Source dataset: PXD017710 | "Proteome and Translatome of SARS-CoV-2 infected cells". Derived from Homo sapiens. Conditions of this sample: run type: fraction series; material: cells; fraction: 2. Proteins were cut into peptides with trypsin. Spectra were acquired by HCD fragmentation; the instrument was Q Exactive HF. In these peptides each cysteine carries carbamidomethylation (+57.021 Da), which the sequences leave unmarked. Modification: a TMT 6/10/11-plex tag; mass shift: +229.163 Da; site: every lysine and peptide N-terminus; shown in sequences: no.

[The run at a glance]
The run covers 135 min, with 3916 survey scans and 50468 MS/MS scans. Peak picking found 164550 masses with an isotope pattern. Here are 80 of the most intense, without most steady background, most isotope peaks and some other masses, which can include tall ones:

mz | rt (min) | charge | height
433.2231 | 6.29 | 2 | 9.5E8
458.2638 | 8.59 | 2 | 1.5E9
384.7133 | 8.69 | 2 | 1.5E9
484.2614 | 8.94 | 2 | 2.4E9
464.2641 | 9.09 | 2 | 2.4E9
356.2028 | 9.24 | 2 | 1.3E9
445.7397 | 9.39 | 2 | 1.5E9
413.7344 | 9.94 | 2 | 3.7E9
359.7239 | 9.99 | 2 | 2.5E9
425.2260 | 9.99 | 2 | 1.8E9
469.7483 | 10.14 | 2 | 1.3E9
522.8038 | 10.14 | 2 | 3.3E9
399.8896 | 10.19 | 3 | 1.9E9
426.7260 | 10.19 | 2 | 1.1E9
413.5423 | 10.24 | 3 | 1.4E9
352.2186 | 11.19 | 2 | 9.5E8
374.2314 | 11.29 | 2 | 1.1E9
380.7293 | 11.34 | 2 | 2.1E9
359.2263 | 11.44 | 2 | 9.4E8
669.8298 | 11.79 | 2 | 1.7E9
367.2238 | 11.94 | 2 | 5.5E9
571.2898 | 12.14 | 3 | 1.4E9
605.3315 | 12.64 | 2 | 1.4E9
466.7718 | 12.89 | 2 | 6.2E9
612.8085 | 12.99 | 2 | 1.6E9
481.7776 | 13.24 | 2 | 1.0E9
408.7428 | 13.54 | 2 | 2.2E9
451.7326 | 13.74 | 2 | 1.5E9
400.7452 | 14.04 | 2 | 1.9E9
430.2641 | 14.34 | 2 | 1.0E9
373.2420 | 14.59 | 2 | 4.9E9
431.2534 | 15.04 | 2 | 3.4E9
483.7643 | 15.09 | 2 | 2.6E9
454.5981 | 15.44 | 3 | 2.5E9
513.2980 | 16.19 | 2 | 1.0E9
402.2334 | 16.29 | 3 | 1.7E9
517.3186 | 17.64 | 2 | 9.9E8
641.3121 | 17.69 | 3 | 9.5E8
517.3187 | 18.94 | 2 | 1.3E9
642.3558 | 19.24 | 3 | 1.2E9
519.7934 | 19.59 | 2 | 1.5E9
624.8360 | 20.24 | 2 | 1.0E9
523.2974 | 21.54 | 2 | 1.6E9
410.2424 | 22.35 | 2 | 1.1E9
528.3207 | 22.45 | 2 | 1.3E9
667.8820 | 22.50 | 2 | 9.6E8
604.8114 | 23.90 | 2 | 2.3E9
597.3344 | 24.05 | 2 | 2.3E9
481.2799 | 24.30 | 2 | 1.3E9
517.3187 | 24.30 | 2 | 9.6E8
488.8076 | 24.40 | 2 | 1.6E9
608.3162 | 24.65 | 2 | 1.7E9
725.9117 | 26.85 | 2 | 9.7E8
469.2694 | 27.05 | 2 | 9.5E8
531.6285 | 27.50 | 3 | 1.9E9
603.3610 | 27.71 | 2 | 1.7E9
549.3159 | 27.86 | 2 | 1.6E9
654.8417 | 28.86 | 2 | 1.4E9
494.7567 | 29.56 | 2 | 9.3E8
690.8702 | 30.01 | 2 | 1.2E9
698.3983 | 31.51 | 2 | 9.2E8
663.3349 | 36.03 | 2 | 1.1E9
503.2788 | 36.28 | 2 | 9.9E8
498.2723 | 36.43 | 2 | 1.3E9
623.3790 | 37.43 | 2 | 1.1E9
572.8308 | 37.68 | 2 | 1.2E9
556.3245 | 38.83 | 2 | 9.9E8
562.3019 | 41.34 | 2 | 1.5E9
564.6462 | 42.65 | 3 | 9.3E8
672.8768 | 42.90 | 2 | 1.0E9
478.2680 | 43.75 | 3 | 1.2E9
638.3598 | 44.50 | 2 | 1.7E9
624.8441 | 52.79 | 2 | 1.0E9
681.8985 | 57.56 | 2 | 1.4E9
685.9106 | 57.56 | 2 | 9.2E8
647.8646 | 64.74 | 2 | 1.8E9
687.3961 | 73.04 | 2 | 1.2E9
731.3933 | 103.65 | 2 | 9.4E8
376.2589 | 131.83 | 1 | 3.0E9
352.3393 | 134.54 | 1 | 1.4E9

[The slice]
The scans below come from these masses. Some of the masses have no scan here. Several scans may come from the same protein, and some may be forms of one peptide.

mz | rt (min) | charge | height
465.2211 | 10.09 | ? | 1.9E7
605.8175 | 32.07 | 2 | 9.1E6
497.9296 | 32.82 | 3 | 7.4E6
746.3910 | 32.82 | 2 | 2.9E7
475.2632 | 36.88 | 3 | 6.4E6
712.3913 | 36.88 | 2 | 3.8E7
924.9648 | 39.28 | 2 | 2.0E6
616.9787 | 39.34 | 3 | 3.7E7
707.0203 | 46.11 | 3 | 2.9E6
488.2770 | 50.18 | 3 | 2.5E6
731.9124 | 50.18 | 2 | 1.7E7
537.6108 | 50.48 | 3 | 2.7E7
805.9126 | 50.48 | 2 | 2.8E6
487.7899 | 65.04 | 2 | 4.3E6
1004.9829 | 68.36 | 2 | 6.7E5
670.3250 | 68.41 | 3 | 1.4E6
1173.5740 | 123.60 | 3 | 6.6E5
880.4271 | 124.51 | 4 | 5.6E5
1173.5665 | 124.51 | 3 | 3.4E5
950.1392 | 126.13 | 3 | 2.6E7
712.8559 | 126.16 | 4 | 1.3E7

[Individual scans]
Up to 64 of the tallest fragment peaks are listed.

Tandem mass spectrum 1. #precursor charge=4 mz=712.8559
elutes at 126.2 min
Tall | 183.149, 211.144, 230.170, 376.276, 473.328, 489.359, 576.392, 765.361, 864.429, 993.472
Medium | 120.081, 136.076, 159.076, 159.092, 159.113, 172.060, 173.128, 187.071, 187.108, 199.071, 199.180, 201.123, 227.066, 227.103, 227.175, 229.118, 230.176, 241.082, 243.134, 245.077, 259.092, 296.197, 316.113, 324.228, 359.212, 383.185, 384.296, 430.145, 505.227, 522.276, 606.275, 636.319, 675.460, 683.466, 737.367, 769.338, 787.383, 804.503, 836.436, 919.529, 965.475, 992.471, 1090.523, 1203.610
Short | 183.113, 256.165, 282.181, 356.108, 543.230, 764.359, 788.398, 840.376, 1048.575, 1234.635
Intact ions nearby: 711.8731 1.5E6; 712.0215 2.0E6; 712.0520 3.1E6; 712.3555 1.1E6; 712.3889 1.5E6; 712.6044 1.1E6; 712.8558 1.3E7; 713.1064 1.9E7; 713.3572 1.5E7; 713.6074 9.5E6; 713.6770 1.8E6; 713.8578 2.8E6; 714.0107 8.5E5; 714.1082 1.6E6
Fragment annotation: imm. F at 120.08 | imm. Y at 136.08 | tag ion at 230.17 | y1 at 376.28 | y2 at 473.33 | b2 at 505.23 | b3 at 606.28 | y4 at 683.47 | b4 at 769.34 | b5 at 840.38
Rank 1: CDTYATEFDLEAEEYVPLPK
Posterior probability: 90%
Other contenders: none
Protein: RuvB-like 1 (RUVBL1, Q9Y265)

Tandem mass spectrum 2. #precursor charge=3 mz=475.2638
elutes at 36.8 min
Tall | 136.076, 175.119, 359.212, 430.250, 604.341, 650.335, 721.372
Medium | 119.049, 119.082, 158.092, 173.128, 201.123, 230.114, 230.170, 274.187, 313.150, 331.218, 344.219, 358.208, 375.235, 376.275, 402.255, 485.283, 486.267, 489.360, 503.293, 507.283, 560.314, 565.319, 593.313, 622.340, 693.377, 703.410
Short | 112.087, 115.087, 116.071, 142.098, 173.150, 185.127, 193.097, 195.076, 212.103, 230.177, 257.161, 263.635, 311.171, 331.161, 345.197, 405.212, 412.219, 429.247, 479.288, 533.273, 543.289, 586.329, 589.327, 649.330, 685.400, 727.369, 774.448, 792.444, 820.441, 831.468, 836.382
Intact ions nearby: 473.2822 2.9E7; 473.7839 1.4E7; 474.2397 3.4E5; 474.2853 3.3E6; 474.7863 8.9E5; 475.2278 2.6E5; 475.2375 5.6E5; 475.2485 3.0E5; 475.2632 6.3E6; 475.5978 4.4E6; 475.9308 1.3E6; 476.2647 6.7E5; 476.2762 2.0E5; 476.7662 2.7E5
Fragment annotation: imm. R-NH3 at 112.09 | imm. Y at 136.08 | y1-NH3 at 158.09 | internal VT-CO at 173.13 | y1 at 175.12 | internal VT at 201.12 | internal TQ-H2O at 212.10 | internal TQ at 230.11 | tag ion at 230.17 | y2-NH3 at 257.16 | y2 at 274.19 | internal TQT-H2O at 313.15 | internal TQT at 331.16 | a1 at 331.22 | y3-NH3 at 358.21 | b1 at 359.21 | y3 at 375.24 | a2 at 402.26 | b2 at 430.25 | y4-H2O at 485.28 | y4-NH3 at 486.27 | y4 at 503.29 | a3 at 565.32 | y5-H2O at 586.33 | b3 at 593.31 | y5 at 604.34 | a4 at 622.34 | b4 at 650.34 | y6-H2O at 685.40 | a5 at 693.38 | y6 at 703.41 | b5 at 721.37 | y7 at 774.45 | a6 at 792.44 | b6 at 820.44 | y8 at 831.47
Rank 1: EAYGAVTQTVR
Posterior probability: 99%
Other contenders: none
Protein: Phosphomevalonate kinase (PMVK, Q15126)

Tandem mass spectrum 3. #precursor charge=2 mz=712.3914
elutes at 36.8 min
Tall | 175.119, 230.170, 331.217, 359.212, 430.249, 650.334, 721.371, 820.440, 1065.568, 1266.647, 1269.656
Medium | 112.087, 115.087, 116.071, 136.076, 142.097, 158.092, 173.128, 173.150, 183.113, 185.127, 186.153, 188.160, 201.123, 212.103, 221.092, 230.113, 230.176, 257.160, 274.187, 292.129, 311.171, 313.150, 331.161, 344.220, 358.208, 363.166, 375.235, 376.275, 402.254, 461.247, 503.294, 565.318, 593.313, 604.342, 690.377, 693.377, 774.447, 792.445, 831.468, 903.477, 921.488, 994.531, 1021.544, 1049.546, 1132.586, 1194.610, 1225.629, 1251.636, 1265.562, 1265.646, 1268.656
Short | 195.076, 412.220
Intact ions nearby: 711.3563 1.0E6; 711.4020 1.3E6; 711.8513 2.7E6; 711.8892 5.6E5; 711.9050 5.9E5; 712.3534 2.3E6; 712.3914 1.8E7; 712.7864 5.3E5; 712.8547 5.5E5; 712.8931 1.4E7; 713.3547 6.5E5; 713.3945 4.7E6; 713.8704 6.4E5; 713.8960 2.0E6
Same neutral mass as scan 2, in a different charge state and at about the same time. The peaks in common include scan 2's b6, y1, y2, y3, y4, y5, y7 and y8.
Fragment annotation: imm. R-NH3 at 112.09 | imm. Y at 136.08 | y1-NH3 at 158.09 | internal VT-CO at 173.13 | y1 at 175.12 | internal VT-H2O at 183.11 | internal VT at 201.12 | internal TQ-H2O at 212.10 | internal YG at 221.09 | internal TQ at 230.11 | tag ion at 230.17 | y2-NH3 at 257.16 | y2 at 274.19 | internal AYG at 292.13 | internal TQT-H2O at 313.15 | internal TQT at 331.16 | a1 at 331.22 | y3-NH3 at 358.21 | b1 at 359.21 | internal AYGA at 363.17 | y3 at 375.24 | a2 at 402.25 | b2 at 430.25 | y4 at 503.29 | a3 at 565.32 | b3 at 593.31 | y5 at 604.34 | b4 at 650.33 | a5 at 693.38 | b5 at 721.37 | y7 at 774.45 | a6 at 792.45 | b6 at 820.44 | y8 at 831.47 | b7-H2O at 903.48 | b7 at 921.49 | y9 at 994.53 | b8 at 1049.55 | y10 at 1065.57 | b9-H2O at 1132.59
Rank 1: EAYGAVTQTVR
Posterior probability: 99%
Other contenders: none
Protein: Phosphomevalonate kinase (PMVK, Q15126)

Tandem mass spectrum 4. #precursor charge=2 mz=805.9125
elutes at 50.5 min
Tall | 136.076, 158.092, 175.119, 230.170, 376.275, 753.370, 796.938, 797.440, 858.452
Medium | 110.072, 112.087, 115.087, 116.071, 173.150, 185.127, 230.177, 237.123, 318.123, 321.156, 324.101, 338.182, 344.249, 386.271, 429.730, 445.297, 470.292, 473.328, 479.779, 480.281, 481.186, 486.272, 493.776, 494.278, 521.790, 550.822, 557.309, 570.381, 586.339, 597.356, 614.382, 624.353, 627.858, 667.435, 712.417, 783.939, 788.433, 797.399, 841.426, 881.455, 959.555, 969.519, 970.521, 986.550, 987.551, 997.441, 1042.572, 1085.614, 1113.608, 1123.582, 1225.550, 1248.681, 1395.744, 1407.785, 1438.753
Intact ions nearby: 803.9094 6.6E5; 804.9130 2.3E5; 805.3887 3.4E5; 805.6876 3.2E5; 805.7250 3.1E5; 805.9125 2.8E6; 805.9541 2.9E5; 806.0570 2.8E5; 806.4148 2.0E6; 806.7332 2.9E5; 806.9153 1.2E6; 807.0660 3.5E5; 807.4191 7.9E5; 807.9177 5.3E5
Fragment annotation: imm. R-NH3 at 112.09 | imm. Y at 136.08 | y1-NH3 at 158.09 | y1 at 175.12 | internal LA at 185.13 | tag ion at 230.17 | y2-NH3 at 318.12 | internal YC at 324.10 | b1 at 386.27 | b5(2+) at 429.73 | y3-NH3 at 481.19 | b6(2+) at 486.27 | b7(2+) at 521.79 | b8(2+) at 557.31 | b3-NH3 at 597.36 | b3 at 614.38 | y6 at 753.37 | precursor-NH3(2+) at 797.40 | b5-NH3 at 841.43 | b5 at 858.45 | y8 at 997.44 | b7 at 1042.57 | a8 at 1085.61 | b8 at 1113.61 | y10 at 1225.55
Rank 1: RLDEDLAAYCR
Posterior probability: 99%
Other contenders: none
Protein: 2',3'-cyclic-nucleotide 3'-phosphodiesterase (CNP, P09543)

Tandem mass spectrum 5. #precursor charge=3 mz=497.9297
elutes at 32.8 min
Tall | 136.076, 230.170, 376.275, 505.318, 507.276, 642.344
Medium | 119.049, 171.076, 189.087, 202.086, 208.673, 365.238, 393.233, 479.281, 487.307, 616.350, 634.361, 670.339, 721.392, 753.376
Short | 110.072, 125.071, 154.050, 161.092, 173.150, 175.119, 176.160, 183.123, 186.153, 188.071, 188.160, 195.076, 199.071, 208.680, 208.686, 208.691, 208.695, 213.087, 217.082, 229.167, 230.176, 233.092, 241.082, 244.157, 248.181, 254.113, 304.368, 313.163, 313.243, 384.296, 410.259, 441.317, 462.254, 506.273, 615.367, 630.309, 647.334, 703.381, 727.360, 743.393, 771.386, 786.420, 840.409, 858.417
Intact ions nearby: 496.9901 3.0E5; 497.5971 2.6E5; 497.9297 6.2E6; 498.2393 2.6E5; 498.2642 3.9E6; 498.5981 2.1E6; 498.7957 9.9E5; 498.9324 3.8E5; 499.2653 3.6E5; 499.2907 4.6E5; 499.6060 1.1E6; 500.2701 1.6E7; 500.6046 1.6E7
Fragment annotation: imm. Y at 136.08 | internal TS-CO at 161.09 | internal TS-H2O at 171.08 | internal TS at 189.09 | internal SE-H2O at 199.07 | internal SE at 217.08 | tag ion at 230.17 | y2-H2O(2+) at 244.16 | a1 at 365.24 | y1 at 376.28 | b1 at 393.23 | a2 at 479.28 | y2-H2O at 487.31 | y2 at 505.32 | b2 at 507.28 | y3-H2O at 616.35 | y3 at 634.36 | a3 at 642.34 | b3 at 670.34 | y4-H2O at 703.38 | y4 at 721.39 | a4 at 743.39 | b4-H2O at 753.38 | b4 at 771.39 | b5-H2O at 840.41 | b5 at 858.42
Rank 1: YNYTSEEK
Posterior probability: 99%
Other contenders: none
Protein: Cytoplasmic FMR1-interacting protein 1 (CYFIP1, Q7L576) (or a close relative)

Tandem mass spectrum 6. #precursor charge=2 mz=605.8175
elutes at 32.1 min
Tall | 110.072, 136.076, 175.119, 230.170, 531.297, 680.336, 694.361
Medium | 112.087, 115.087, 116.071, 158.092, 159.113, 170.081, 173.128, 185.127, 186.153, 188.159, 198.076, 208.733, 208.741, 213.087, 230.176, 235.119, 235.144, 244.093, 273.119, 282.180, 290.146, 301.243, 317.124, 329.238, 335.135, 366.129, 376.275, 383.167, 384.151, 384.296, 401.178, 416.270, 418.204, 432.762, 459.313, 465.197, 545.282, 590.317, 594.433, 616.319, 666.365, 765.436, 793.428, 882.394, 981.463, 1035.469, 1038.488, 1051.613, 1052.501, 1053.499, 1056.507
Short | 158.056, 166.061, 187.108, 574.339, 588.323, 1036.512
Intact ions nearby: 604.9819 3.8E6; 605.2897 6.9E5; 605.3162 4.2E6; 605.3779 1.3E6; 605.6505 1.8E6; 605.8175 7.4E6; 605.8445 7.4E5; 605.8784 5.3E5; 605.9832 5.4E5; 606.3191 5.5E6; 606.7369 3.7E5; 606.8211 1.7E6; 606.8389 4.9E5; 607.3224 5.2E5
Fragment annotation: imm. R-NH3 at 112.09 | imm. Y at 136.08 | y1-NH3 at 158.09 | y1 at 175.12 | tag ion at 230.17 | internal QD at 244.09 | y2-NH3 at 273.12 | y2 at 290.15 | a1 at 301.24 | b1 at 329.24 | internal SDY at 366.13 | y3-NH3 at 401.18 | b2 at 416.27 | y3 at 418.20 | internal SDYV at 465.20 | b3 at 531.30 | a4 at 666.37 | y5 at 680.34 | b4 at 694.36 | a5 at 765.44 | b5 at 793.43 | y7 at 882.39 | b7 at 1036.51
Rank 1: VSDYVQDR
Posterior probability: 99%
Other contenders: none
Protein: tRNA (guanine-N(7)-)-methyltransferase (METTL1, Q9UBP6)

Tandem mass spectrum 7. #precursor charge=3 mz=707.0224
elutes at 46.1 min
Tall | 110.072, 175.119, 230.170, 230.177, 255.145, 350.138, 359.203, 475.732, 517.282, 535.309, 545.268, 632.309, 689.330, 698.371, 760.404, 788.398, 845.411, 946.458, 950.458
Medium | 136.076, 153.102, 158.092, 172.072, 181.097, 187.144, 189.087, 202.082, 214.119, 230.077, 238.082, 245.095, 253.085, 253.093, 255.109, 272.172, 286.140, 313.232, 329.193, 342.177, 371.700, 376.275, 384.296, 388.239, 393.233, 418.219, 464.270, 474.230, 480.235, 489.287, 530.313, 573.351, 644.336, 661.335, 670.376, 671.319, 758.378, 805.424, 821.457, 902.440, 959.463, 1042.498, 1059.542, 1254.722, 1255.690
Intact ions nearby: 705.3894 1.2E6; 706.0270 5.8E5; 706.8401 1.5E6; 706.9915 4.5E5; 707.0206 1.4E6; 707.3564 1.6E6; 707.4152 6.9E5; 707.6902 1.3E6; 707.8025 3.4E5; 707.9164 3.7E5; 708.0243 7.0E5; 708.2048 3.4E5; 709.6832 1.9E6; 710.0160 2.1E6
Fragment annotation: y1-NH3 at 158.09 | internal NG at 172.07 | y1 at 175.12 | internal TS at 189.09 | internal SN at 202.08 | internal VN at 214.12 | tag ion at 230.17 | y2-NH3 at 255.15 | y2 at 272.17 | internal VAD at 286.14 | y3-NH3 at 342.18 | y3 at 359.20 | b2 at 388.24 | y4 at 474.23 | a3 at 489.29 | b3 at 517.28 | y5 at 545.27 | b4 at 632.31 | y6 at 644.34 | a5 at 661.34 | b5-H2O at 671.32 | b5 at 689.33 | y7 at 758.38 | a6 at 760.40 | b6 at 788.40 | y8 at 845.41 | b7 at 902.44 | y9 at 946.46 | b8 at 959.46 | b9-H2O at 1042.50 | y10 at 1059.54
Rank 1: GTEN[+0.9840]GVNGTLTSNVADSPR
Posterior probability: 99%
Other contenders: none
Protein: Translocating chain-associated membrane protein 1 (TRAM1, Q15629)

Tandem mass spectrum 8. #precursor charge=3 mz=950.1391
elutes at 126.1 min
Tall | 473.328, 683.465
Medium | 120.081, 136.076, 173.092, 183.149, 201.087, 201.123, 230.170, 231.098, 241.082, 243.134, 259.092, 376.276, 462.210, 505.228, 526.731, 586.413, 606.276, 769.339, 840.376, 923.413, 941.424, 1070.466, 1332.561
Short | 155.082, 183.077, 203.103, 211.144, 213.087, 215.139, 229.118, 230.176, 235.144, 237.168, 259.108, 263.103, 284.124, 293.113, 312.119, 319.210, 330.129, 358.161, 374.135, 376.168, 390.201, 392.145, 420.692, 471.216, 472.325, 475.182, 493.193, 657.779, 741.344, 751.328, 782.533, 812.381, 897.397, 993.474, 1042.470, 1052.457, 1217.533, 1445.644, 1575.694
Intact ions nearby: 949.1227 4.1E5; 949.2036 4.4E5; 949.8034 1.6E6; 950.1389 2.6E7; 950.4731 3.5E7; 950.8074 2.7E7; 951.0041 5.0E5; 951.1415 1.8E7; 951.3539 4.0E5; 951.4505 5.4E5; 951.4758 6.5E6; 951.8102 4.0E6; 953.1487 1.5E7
Same neutral mass as scan 1, at another charge and at about the same time. Recurring here: that scan's b2, b3, b4, b5, y1, y2 and y4.
Fragment annotation: imm. F at 120.08 | imm. Y at 136.08 | internal AT-H2O at 155.08 | internal AT at 173.09 | internal EA-H2O at 183.08 | internal PL-CO at 183.15 | internal EA at 201.09 | internal DL-CO at 201.12 | internal TE-CO at 203.10 | internal PL at 211.14 | internal TE-H2O at 213.09 | internal LE-CO at 215.14 | internal DL at 229.12 | tag ion at 230.17 | internal TE at 231.10 | y2(2+) at 237.17 | internal EE-H2O at 241.08 | internal LE at 243.13 | internal EE at 259.09 | internal FD at 263.10 | internal EY at 293.11 | internal EAE-H2O at 312.12 | internal EAE at 330.13 | internal DLE at 358.16 | internal EFD-H2O at 374.14 | y1 at 376.28 | b1 at 390.20 | internal EFD at 392.15 | y2 at 473.33 | internal TEFD at 493.19 | b2 at 505.23 | y3 at 586.41 | b3 at 606.28 | y4 at 683.47 | a4 at 741.34 | b4-H2O at 751.33 | b4 at 769.34 | y5 at 782.53 | a5 at 812.38 | b5 at 840.38 | b6-H2O at 923.41 | b6 at 941.42 | a7 at 1042.47 | b7-H2O at 1052.46 | b7 at 1070.47 | b8 at 1217.53 | b9 at 1332.56 | b10 at 1445.64
Rank 1: CDTYATEFDLEAEEYVPLPK
Posterior probability: 99%
Other contenders: none
Protein: RuvB-like 1 (RUVBL1, Q9Y265)

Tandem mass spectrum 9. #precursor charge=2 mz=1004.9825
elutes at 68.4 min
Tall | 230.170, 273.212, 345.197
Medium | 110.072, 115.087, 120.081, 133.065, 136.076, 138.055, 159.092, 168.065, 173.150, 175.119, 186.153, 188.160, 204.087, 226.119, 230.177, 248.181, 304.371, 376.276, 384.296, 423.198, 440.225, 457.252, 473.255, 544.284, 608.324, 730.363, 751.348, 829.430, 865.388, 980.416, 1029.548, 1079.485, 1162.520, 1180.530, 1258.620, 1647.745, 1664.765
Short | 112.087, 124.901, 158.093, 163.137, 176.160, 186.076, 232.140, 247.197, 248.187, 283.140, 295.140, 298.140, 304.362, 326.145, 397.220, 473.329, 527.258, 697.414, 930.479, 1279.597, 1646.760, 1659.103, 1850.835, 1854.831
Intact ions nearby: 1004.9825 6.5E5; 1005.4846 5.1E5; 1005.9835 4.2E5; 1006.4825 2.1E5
Fragment annotation: imm. R-NH3 at 112.09 | imm. Y at 136.08 | y1-NH3 at 158.09 | imm. W at 159.09 | y1 at 175.12 | internal PQ at 226.12 | tag ion at 230.17 | y2 at 232.14 | internal PQG at 283.14 | b1 at 345.20 | y4-NH3 at 440.23 | y4 at 457.25 | b2 at 473.26 | y5-NH3 at 527.26 | y5 at 544.28 | a3 at 608.32 | y6 at 730.36 | b4 at 751.35 | y7 at 829.43 | b5 at 865.39 | y8 at 930.48 | b6 at 980.42 | y9 at 1029.55 | b7 at 1079.49 | b8-H2O at 1162.52 | b8 at 1180.53 | y11 at 1258.62 | b9 at 1279.60 | y14-H2O at 1646.76 | y14-NH3 at 1647.75 | y14 at 1664.77
Rank 1: N[+0.9840]QYDNDVTVWSPQGR
Posterior probability: 99%
Other contenders: none
Protein: Proteasome subunit alpha type-1 (PSMA1, P25786)

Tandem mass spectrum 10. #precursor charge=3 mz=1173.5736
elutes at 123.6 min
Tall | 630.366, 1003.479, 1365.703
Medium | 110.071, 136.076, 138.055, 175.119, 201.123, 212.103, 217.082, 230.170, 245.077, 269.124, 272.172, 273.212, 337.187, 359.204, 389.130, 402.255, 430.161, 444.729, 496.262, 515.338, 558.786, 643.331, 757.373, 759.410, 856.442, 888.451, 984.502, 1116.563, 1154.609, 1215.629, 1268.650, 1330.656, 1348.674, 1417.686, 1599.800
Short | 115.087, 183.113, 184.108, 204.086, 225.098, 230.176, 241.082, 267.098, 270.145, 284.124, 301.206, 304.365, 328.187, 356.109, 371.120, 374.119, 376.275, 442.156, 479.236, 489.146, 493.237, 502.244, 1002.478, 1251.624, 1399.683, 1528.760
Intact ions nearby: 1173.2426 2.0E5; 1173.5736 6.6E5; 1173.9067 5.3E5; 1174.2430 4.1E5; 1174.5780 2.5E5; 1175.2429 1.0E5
Fragment annotation: imm. H at 110.07 | imm. Y at 136.08 | y1 at 175.12 | internal SL-H2O at 183.11 | internal PN-CO at 184.11 | internal SL at 201.12 | internal PN at 212.10 | internal SE at 217.08 | internal HS at 225.10 | tag ion at 230.17 | internal DE at 245.08 | internal PNG at 269.12 | y2 at 272.17 | a1 at 273.21 | b1 at 301.21 | internal DLV at 328.19 | internal DEE-H2O at 356.11 | y3 at 359.20 | internal DEE at 374.12 | internal SEGD at 389.13 | b2 at 402.26 | y4-NH3 at 479.24 | internal DEED at 489.15 | y4 at 496.26 | b3 at 515.34 | b4 at 630.37 | y5 at 643.33 | y6 at 757.37 | b5 at 759.41 | y7 at 856.44 | b6 at 888.45 | y8 at 984.50 | b7 at 1003.48 | b8 at 1116.56 | y10 at 1154.61 | b9 at 1215.63 | y11-NH3 at 1251.62 | y11 at 1268.65 | b10 at 1330.66 | y12-NH3 at 1348.67 | y12 at 1365.70 | b11-H2O at 1399.68 | b11 at 1417.69 | y13 at 1528.76 | y14 at 1599.80
Rank 1: ATLDEEDLVDSLSEGDAYPNGLQVNFHSPR via the M+1 peak
Posterior probability: 99%
Other contenders: none
Protein: Endothelin-converting enzyme 1 (ECE1, P42892)

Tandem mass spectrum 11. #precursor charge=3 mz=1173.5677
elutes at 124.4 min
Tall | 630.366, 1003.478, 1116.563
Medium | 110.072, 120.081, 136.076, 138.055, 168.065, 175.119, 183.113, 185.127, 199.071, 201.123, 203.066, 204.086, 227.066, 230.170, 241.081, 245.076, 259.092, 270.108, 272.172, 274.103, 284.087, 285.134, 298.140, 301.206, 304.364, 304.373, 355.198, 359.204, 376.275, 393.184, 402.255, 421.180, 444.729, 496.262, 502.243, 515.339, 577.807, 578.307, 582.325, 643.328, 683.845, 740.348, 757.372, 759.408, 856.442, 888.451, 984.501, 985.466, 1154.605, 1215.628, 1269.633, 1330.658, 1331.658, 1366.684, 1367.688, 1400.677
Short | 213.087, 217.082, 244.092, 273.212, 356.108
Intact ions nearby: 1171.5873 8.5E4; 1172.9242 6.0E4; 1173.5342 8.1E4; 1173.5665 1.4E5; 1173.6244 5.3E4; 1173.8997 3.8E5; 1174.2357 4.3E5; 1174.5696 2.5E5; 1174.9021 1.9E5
Fragment annotation: imm. H at 110.07 | imm. F at 120.08 | imm. Y at 136.08 | y1 at 175.12 | internal SL-H2O at 183.11 | internal SE-H2O at 199.07 | internal SL at 201.12 | internal DS at 203.07 | internal PN[+0.9840] at 213.09 | internal SE at 217.08 | internal DE-H2O at 227.07 | tag ion at 230.17 | internal EE-H2O at 241.08 | internal GDA at 244.09 | internal DE at 245.08 | internal EE at 259.09 | internal PN[+0.9840]G at 270.11 | y2 at 272.17 | a1 at 273.21 | internal SEG at 274.10 | internal FH at 285.13 | b1 at 301.21 | y3 at 359.20 | b2 at 402.26 | y4 at 496.26 | b3 at 515.34 | y10(2+) at 577.81 | y10(2+) 13C at 578.31 | b4 at 630.37 | y5 at 643.33 | y12(2+) at 683.85 | y6-NH3 at 740.35 | y6 at 757.37 | b5 at 759.41 | y7 at 856.44 | b6 at 888.45 | y8 at 984.50 | b7-H2O at 985.47 | b7 at 1003.48 | b8 at 1116.56 | y10 at 1154.61 | b9 at 1215.63 | y11 at 1269.63 | b10 at 1330.66 | y12 at 1366.68 | y12 13C at 1367.69
Rank 1: ATLDEEDLVDSLSEGDAYPN[+0.9840]GLQVNFHSPR
Posterior probability: 90%
Other contenders: none
Protein: Endothelin-converting enzyme 1 (ECE1, P42892)

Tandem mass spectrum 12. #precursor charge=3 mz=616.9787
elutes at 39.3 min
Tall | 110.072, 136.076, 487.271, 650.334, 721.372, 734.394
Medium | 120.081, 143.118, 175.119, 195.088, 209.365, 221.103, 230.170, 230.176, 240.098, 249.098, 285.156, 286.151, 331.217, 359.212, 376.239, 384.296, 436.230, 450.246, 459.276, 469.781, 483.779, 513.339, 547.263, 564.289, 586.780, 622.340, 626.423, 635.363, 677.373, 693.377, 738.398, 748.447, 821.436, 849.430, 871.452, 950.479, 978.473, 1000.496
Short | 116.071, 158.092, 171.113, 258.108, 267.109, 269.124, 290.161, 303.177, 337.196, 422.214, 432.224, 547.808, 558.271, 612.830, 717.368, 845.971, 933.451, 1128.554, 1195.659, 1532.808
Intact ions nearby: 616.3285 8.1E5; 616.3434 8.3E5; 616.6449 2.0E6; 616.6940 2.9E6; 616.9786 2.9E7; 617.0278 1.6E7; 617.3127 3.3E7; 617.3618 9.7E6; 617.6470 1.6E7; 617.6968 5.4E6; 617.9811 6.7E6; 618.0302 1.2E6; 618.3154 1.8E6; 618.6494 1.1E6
Fragment annotation: imm. H at 110.07 | imm. F at 120.08 | imm. Y at 136.08 | internal GL-CO at 143.12 | y1-NH3 at 158.09 | internal GL at 171.11 | y1 at 175.12 | internal HG at 195.09 | tag ion at 230.17 | internal QE-H2O at 240.10 | internal EH-H2O at 249.10 | internal QE at 258.11 | internal EH at 267.11 | internal GLN at 285.16 | y2-NH3 at 286.15 | y2 at 303.18 | a1 at 331.22 | b1 at 359.21 | internal HGLN at 422.21 | internal GLNF at 432.22 | y7(2+) at 436.23 | y3 at 450.25 | a2 at 459.28 | b2 at 487.27 | y4-NH3 at 547.26 | b7(2+) at 558.27 | y4 at 564.29 | b8(2+) at 586.78 | a3 at 622.34 | b3 at 650.33 | y5 at 677.37 | a4 at 693.38 | y6-NH3 at 717.37 | b4 at 721.37 | y6 at 734.39 | a5 at 821.44 | b5 at 849.43 | y7 at 871.45 | a6 at 950.48 | b6 at 978.47 | y8 at 1000.50 | y9 at 1128.55
Rank 1: EQYAQEHGLNFQR
Posterior probability: 99%
Other contenders: none
Protein: Phosphomevalonate kinase (PMVK, Q15126)

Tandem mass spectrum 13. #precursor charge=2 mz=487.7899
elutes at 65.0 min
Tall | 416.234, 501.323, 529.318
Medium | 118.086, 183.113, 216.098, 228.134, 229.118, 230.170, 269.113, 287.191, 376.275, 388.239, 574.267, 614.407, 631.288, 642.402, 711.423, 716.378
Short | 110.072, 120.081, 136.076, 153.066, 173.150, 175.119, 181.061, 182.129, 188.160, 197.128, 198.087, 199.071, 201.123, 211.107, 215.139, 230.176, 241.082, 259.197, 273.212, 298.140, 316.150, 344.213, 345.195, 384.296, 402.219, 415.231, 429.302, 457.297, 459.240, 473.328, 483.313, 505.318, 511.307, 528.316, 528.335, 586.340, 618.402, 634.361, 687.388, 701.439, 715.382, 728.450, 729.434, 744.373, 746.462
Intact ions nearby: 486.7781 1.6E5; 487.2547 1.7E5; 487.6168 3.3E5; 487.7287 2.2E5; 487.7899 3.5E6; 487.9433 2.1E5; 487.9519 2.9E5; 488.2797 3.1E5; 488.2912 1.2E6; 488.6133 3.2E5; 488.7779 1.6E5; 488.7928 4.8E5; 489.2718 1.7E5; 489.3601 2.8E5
Fragment annotation: y1 at 118.09 | internal IS-H2O at 183.11 | internal SQ-H2O at 198.09 | internal IS at 201.12 | internal SQ at 216.10 | y2-H2O at 228.13 | y2-NH3 at 229.12 | tag ion at 230.17 | a1 at 259.20 | b1 at 287.19 | y3-NH3 at 316.15 | a2 at 388.24 | b2 at 416.23 | a3 at 501.32 | b3-H2O at 511.31 | b3 at 529.32 | a4 at 614.41 | b4 at 642.40 | a5 at 701.44 | b5-H2O at 711.42 | b5 at 729.43
Rank 1: GEIISQV
Posterior probability: 99%
Other contenders: none
Protein: Innate immunity activator protein (INAVA, Q3KP66)

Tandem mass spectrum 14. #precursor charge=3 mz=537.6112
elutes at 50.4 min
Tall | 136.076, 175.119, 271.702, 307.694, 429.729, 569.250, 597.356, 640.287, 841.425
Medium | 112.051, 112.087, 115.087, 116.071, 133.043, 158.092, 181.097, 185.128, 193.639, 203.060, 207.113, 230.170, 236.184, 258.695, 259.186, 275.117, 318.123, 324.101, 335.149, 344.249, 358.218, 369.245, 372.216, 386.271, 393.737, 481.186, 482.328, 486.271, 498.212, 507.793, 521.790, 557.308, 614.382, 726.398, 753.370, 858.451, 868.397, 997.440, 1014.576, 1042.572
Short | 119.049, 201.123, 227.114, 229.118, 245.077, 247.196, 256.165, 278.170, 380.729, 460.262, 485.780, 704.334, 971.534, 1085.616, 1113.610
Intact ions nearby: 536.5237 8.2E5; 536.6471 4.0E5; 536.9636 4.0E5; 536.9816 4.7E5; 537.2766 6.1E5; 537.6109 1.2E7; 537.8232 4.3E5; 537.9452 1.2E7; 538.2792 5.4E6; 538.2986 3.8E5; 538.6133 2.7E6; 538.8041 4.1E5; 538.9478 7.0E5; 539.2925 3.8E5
The same neutral mass as scan 4, in a different charge state and at about the same time. Recurring here: that scan's b6(2+), b7, b7(2+), b8, b8(2+), y1, y6 and y8.
Fragment annotation: imm. R-NH3 at 112.09 | imm. C(cam) at 133.04 | imm. Y at 136.08 | y1-NH3 at 158.09 | y1 at 175.12 | internal LA at 185.13 | b1(2+) at 193.64 | internal LD-CO at 201.12 | internal LD at 229.12 | tag ion at 230.17 | internal DE at 245.08 | internal LAA at 256.17 | b3(2+) at 307.69 | y2-NH3 at 318.12 | internal YC at 324.10 | y2 at 335.15 | b4(2+) at 372.22 | b1 at 386.27 | b5(2+) at 429.73 | y3-NH3 at 481.19 | b2-NH3 at 482.33 | b6(2+) at 486.27 | y3 at 498.21 | b7(2+) at 521.79 | b8(2+) at 557.31 | y4 at 569.25 | b3-NH3 at 597.36 | b3 at 614.38 | y5 at 640.29 | b4-NH3 at 726.40 | y6 at 753.37 | b5-NH3 at 841.43 | b5 at 858.45 | y7 at 868.40 | b6 at 971.53 | y8 at 997.44 | a7 at 1014.58 | b7 at 1042.57 | a8 at 1085.62 | b8 at 1113.61
Rank 1: RLDEDLAAYCR
Posterior probability: 99%
Other contenders: none
Protein: 2',3'-cyclic-nucleotide 3'-phosphodiesterase (CNP, P09543)

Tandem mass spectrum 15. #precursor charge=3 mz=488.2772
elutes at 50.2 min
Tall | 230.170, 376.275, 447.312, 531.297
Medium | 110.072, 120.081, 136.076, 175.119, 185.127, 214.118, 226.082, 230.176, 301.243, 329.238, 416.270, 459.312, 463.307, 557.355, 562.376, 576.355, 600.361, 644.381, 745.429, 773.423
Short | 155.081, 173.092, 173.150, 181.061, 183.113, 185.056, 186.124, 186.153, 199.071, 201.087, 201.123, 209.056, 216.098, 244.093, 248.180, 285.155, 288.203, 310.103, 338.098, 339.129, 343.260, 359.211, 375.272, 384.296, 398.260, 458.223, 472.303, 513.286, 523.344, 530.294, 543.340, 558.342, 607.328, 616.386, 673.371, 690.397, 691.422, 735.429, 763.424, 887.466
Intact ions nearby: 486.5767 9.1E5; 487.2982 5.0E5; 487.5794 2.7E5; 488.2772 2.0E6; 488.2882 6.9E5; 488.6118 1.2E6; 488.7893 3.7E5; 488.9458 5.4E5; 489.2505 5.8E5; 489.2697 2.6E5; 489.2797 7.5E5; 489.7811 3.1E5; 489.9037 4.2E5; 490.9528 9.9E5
Fragment annotation: internal EA-CO at 173.09 | internal EA at 201.09 | internal EN-CO at 216.10 | internal EN-H2O at 226.08 | tag ion at 230.17 | internal EN at 244.09 | a1 at 301.24 | b1 at 329.24 | y1 at 376.28 | b2-H2O at 398.26 | b2 at 416.27 | y2 at 447.31 | b3-H2O at 513.29 | b3 at 531.30 | y3-H2O at 558.34 | y3 at 576.36 | a4 at 616.39 | b4 at 644.38 | y4-NH3 at 673.37 | y4 at 690.40 | a5 at 745.43 | b5 at 773.42 | b6 at 887.47
Rank 1: VSDLENEAK
Posterior probability: 99%
Other contenders: none
Protein: Laminin subunit gamma-1 (LAMC1, P11047)

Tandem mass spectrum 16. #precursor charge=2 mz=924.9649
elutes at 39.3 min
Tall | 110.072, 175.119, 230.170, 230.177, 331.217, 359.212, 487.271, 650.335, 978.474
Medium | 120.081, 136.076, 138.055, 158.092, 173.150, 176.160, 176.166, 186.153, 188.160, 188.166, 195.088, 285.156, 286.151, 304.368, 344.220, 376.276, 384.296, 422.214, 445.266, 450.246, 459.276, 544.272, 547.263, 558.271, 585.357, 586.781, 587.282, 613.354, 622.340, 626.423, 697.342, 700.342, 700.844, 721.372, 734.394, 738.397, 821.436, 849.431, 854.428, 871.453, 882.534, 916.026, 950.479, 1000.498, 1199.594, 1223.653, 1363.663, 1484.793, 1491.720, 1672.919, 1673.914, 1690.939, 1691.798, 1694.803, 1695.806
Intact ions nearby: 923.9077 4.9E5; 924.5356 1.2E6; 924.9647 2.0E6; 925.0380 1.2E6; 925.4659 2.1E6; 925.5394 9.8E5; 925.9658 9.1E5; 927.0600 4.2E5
The same neutral mass as scan 12, at another charge and at about the same time. Recurring here: that scan's b6, b7(2+), b8(2+), y1, y3, y6, y7 and y8.
Fragment annotation: imm. H at 110.07 | imm. F at 120.08 | imm. Y at 136.08 | y1-NH3 at 158.09 | y1 at 175.12 | internal HG at 195.09 | tag ion at 230.17 | internal GLN at 285.16 | y2-NH3 at 286.15 | a1 at 331.22 | b1 at 359.21 | internal HGLN at 422.21 | y3 at 450.25 | a2 at 459.28 | b2 at 487.27 | y4-NH3 at 547.26 | b7(2+) at 558.27 | b8(2+) at 586.78 | b8(2+) 13C at 587.28 | a3 at 622.34 | b3 at 650.34 | b10(2+) at 700.34 | b10(2+) 13C at 700.84 | b4 at 721.37 | y6 at 734.39 | a5 at 821.44 | b5 at 849.43 | y7-NH3 at 854.43 | y7 at 871.45 | a6 at 950.48 | b6 at 978.47 | y8 at 1000.50 | y10 at 1199.59
Rank 1: EQYAQEHGLNFQR
Posterior probability: 99%
Other contenders: none
Protein: Phosphomevalonate kinase (PMVK, Q15126)

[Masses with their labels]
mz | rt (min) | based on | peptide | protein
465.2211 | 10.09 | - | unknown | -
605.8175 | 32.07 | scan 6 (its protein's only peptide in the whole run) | VSDYVQDR | METTL1 (rests on one peptide)
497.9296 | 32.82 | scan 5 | YNYTSEEK | CYFIP1 (or a close relative)
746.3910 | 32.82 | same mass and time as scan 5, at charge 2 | YNYTSEEK | CYFIP1 (or a close relative)
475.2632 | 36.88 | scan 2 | EAYGAVTQTVR | PMVK
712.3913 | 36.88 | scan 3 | EAYGAVTQTVR | PMVK
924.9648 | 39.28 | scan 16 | EQYAQEHGLNFQR | PMVK
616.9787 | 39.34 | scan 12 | EQYAQEHGLNFQR | PMVK
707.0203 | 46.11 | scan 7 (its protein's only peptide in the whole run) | GTEN[+0.9840]GVNGTLTSNVADSPR | TRAM1 (rests on one peptide)
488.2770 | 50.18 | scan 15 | VSDLENEAK | LAMC1
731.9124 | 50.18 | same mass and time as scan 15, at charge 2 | VSDLENEAK | LAMC1
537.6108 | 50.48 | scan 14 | RLDEDLAAYCR | CNP
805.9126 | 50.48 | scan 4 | RLDEDLAAYCR | CNP
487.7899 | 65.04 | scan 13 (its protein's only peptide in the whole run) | GEIISQV | INAVA (rests on one peptide)
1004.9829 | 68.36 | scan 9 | N[+0.9840]QYDNDVTVWSPQGR | PSMA1
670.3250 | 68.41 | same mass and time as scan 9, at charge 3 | N[+0.9840]QYDNDVTVWSPQGR | PSMA1
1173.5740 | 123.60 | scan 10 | ATLDEEDLVDSLSEGDAYPNGLQVNFHSPR via the M+1 peak | ECE1
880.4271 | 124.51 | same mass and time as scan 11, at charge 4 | ATLDEEDLVDSLSEGDAYPN[+0.9840]GLQVNFHSPR | ECE1
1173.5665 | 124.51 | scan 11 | ATLDEEDLVDSLSEGDAYPN[+0.9840]GLQVNFHSPR | ECE1
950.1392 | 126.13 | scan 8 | CDTYATEFDLEAEEYVPLPK | RUVBL1
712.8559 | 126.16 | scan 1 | CDTYATEFDLEAEEYVPLPK | RUVBL1

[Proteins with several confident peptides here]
- Scans 2, 3, 12 and 16: 2 peptides of Phosphomevalonate kinase (PMVK, Q15126). These scans cover residues 49-61 and 120-130 of its 192 residues.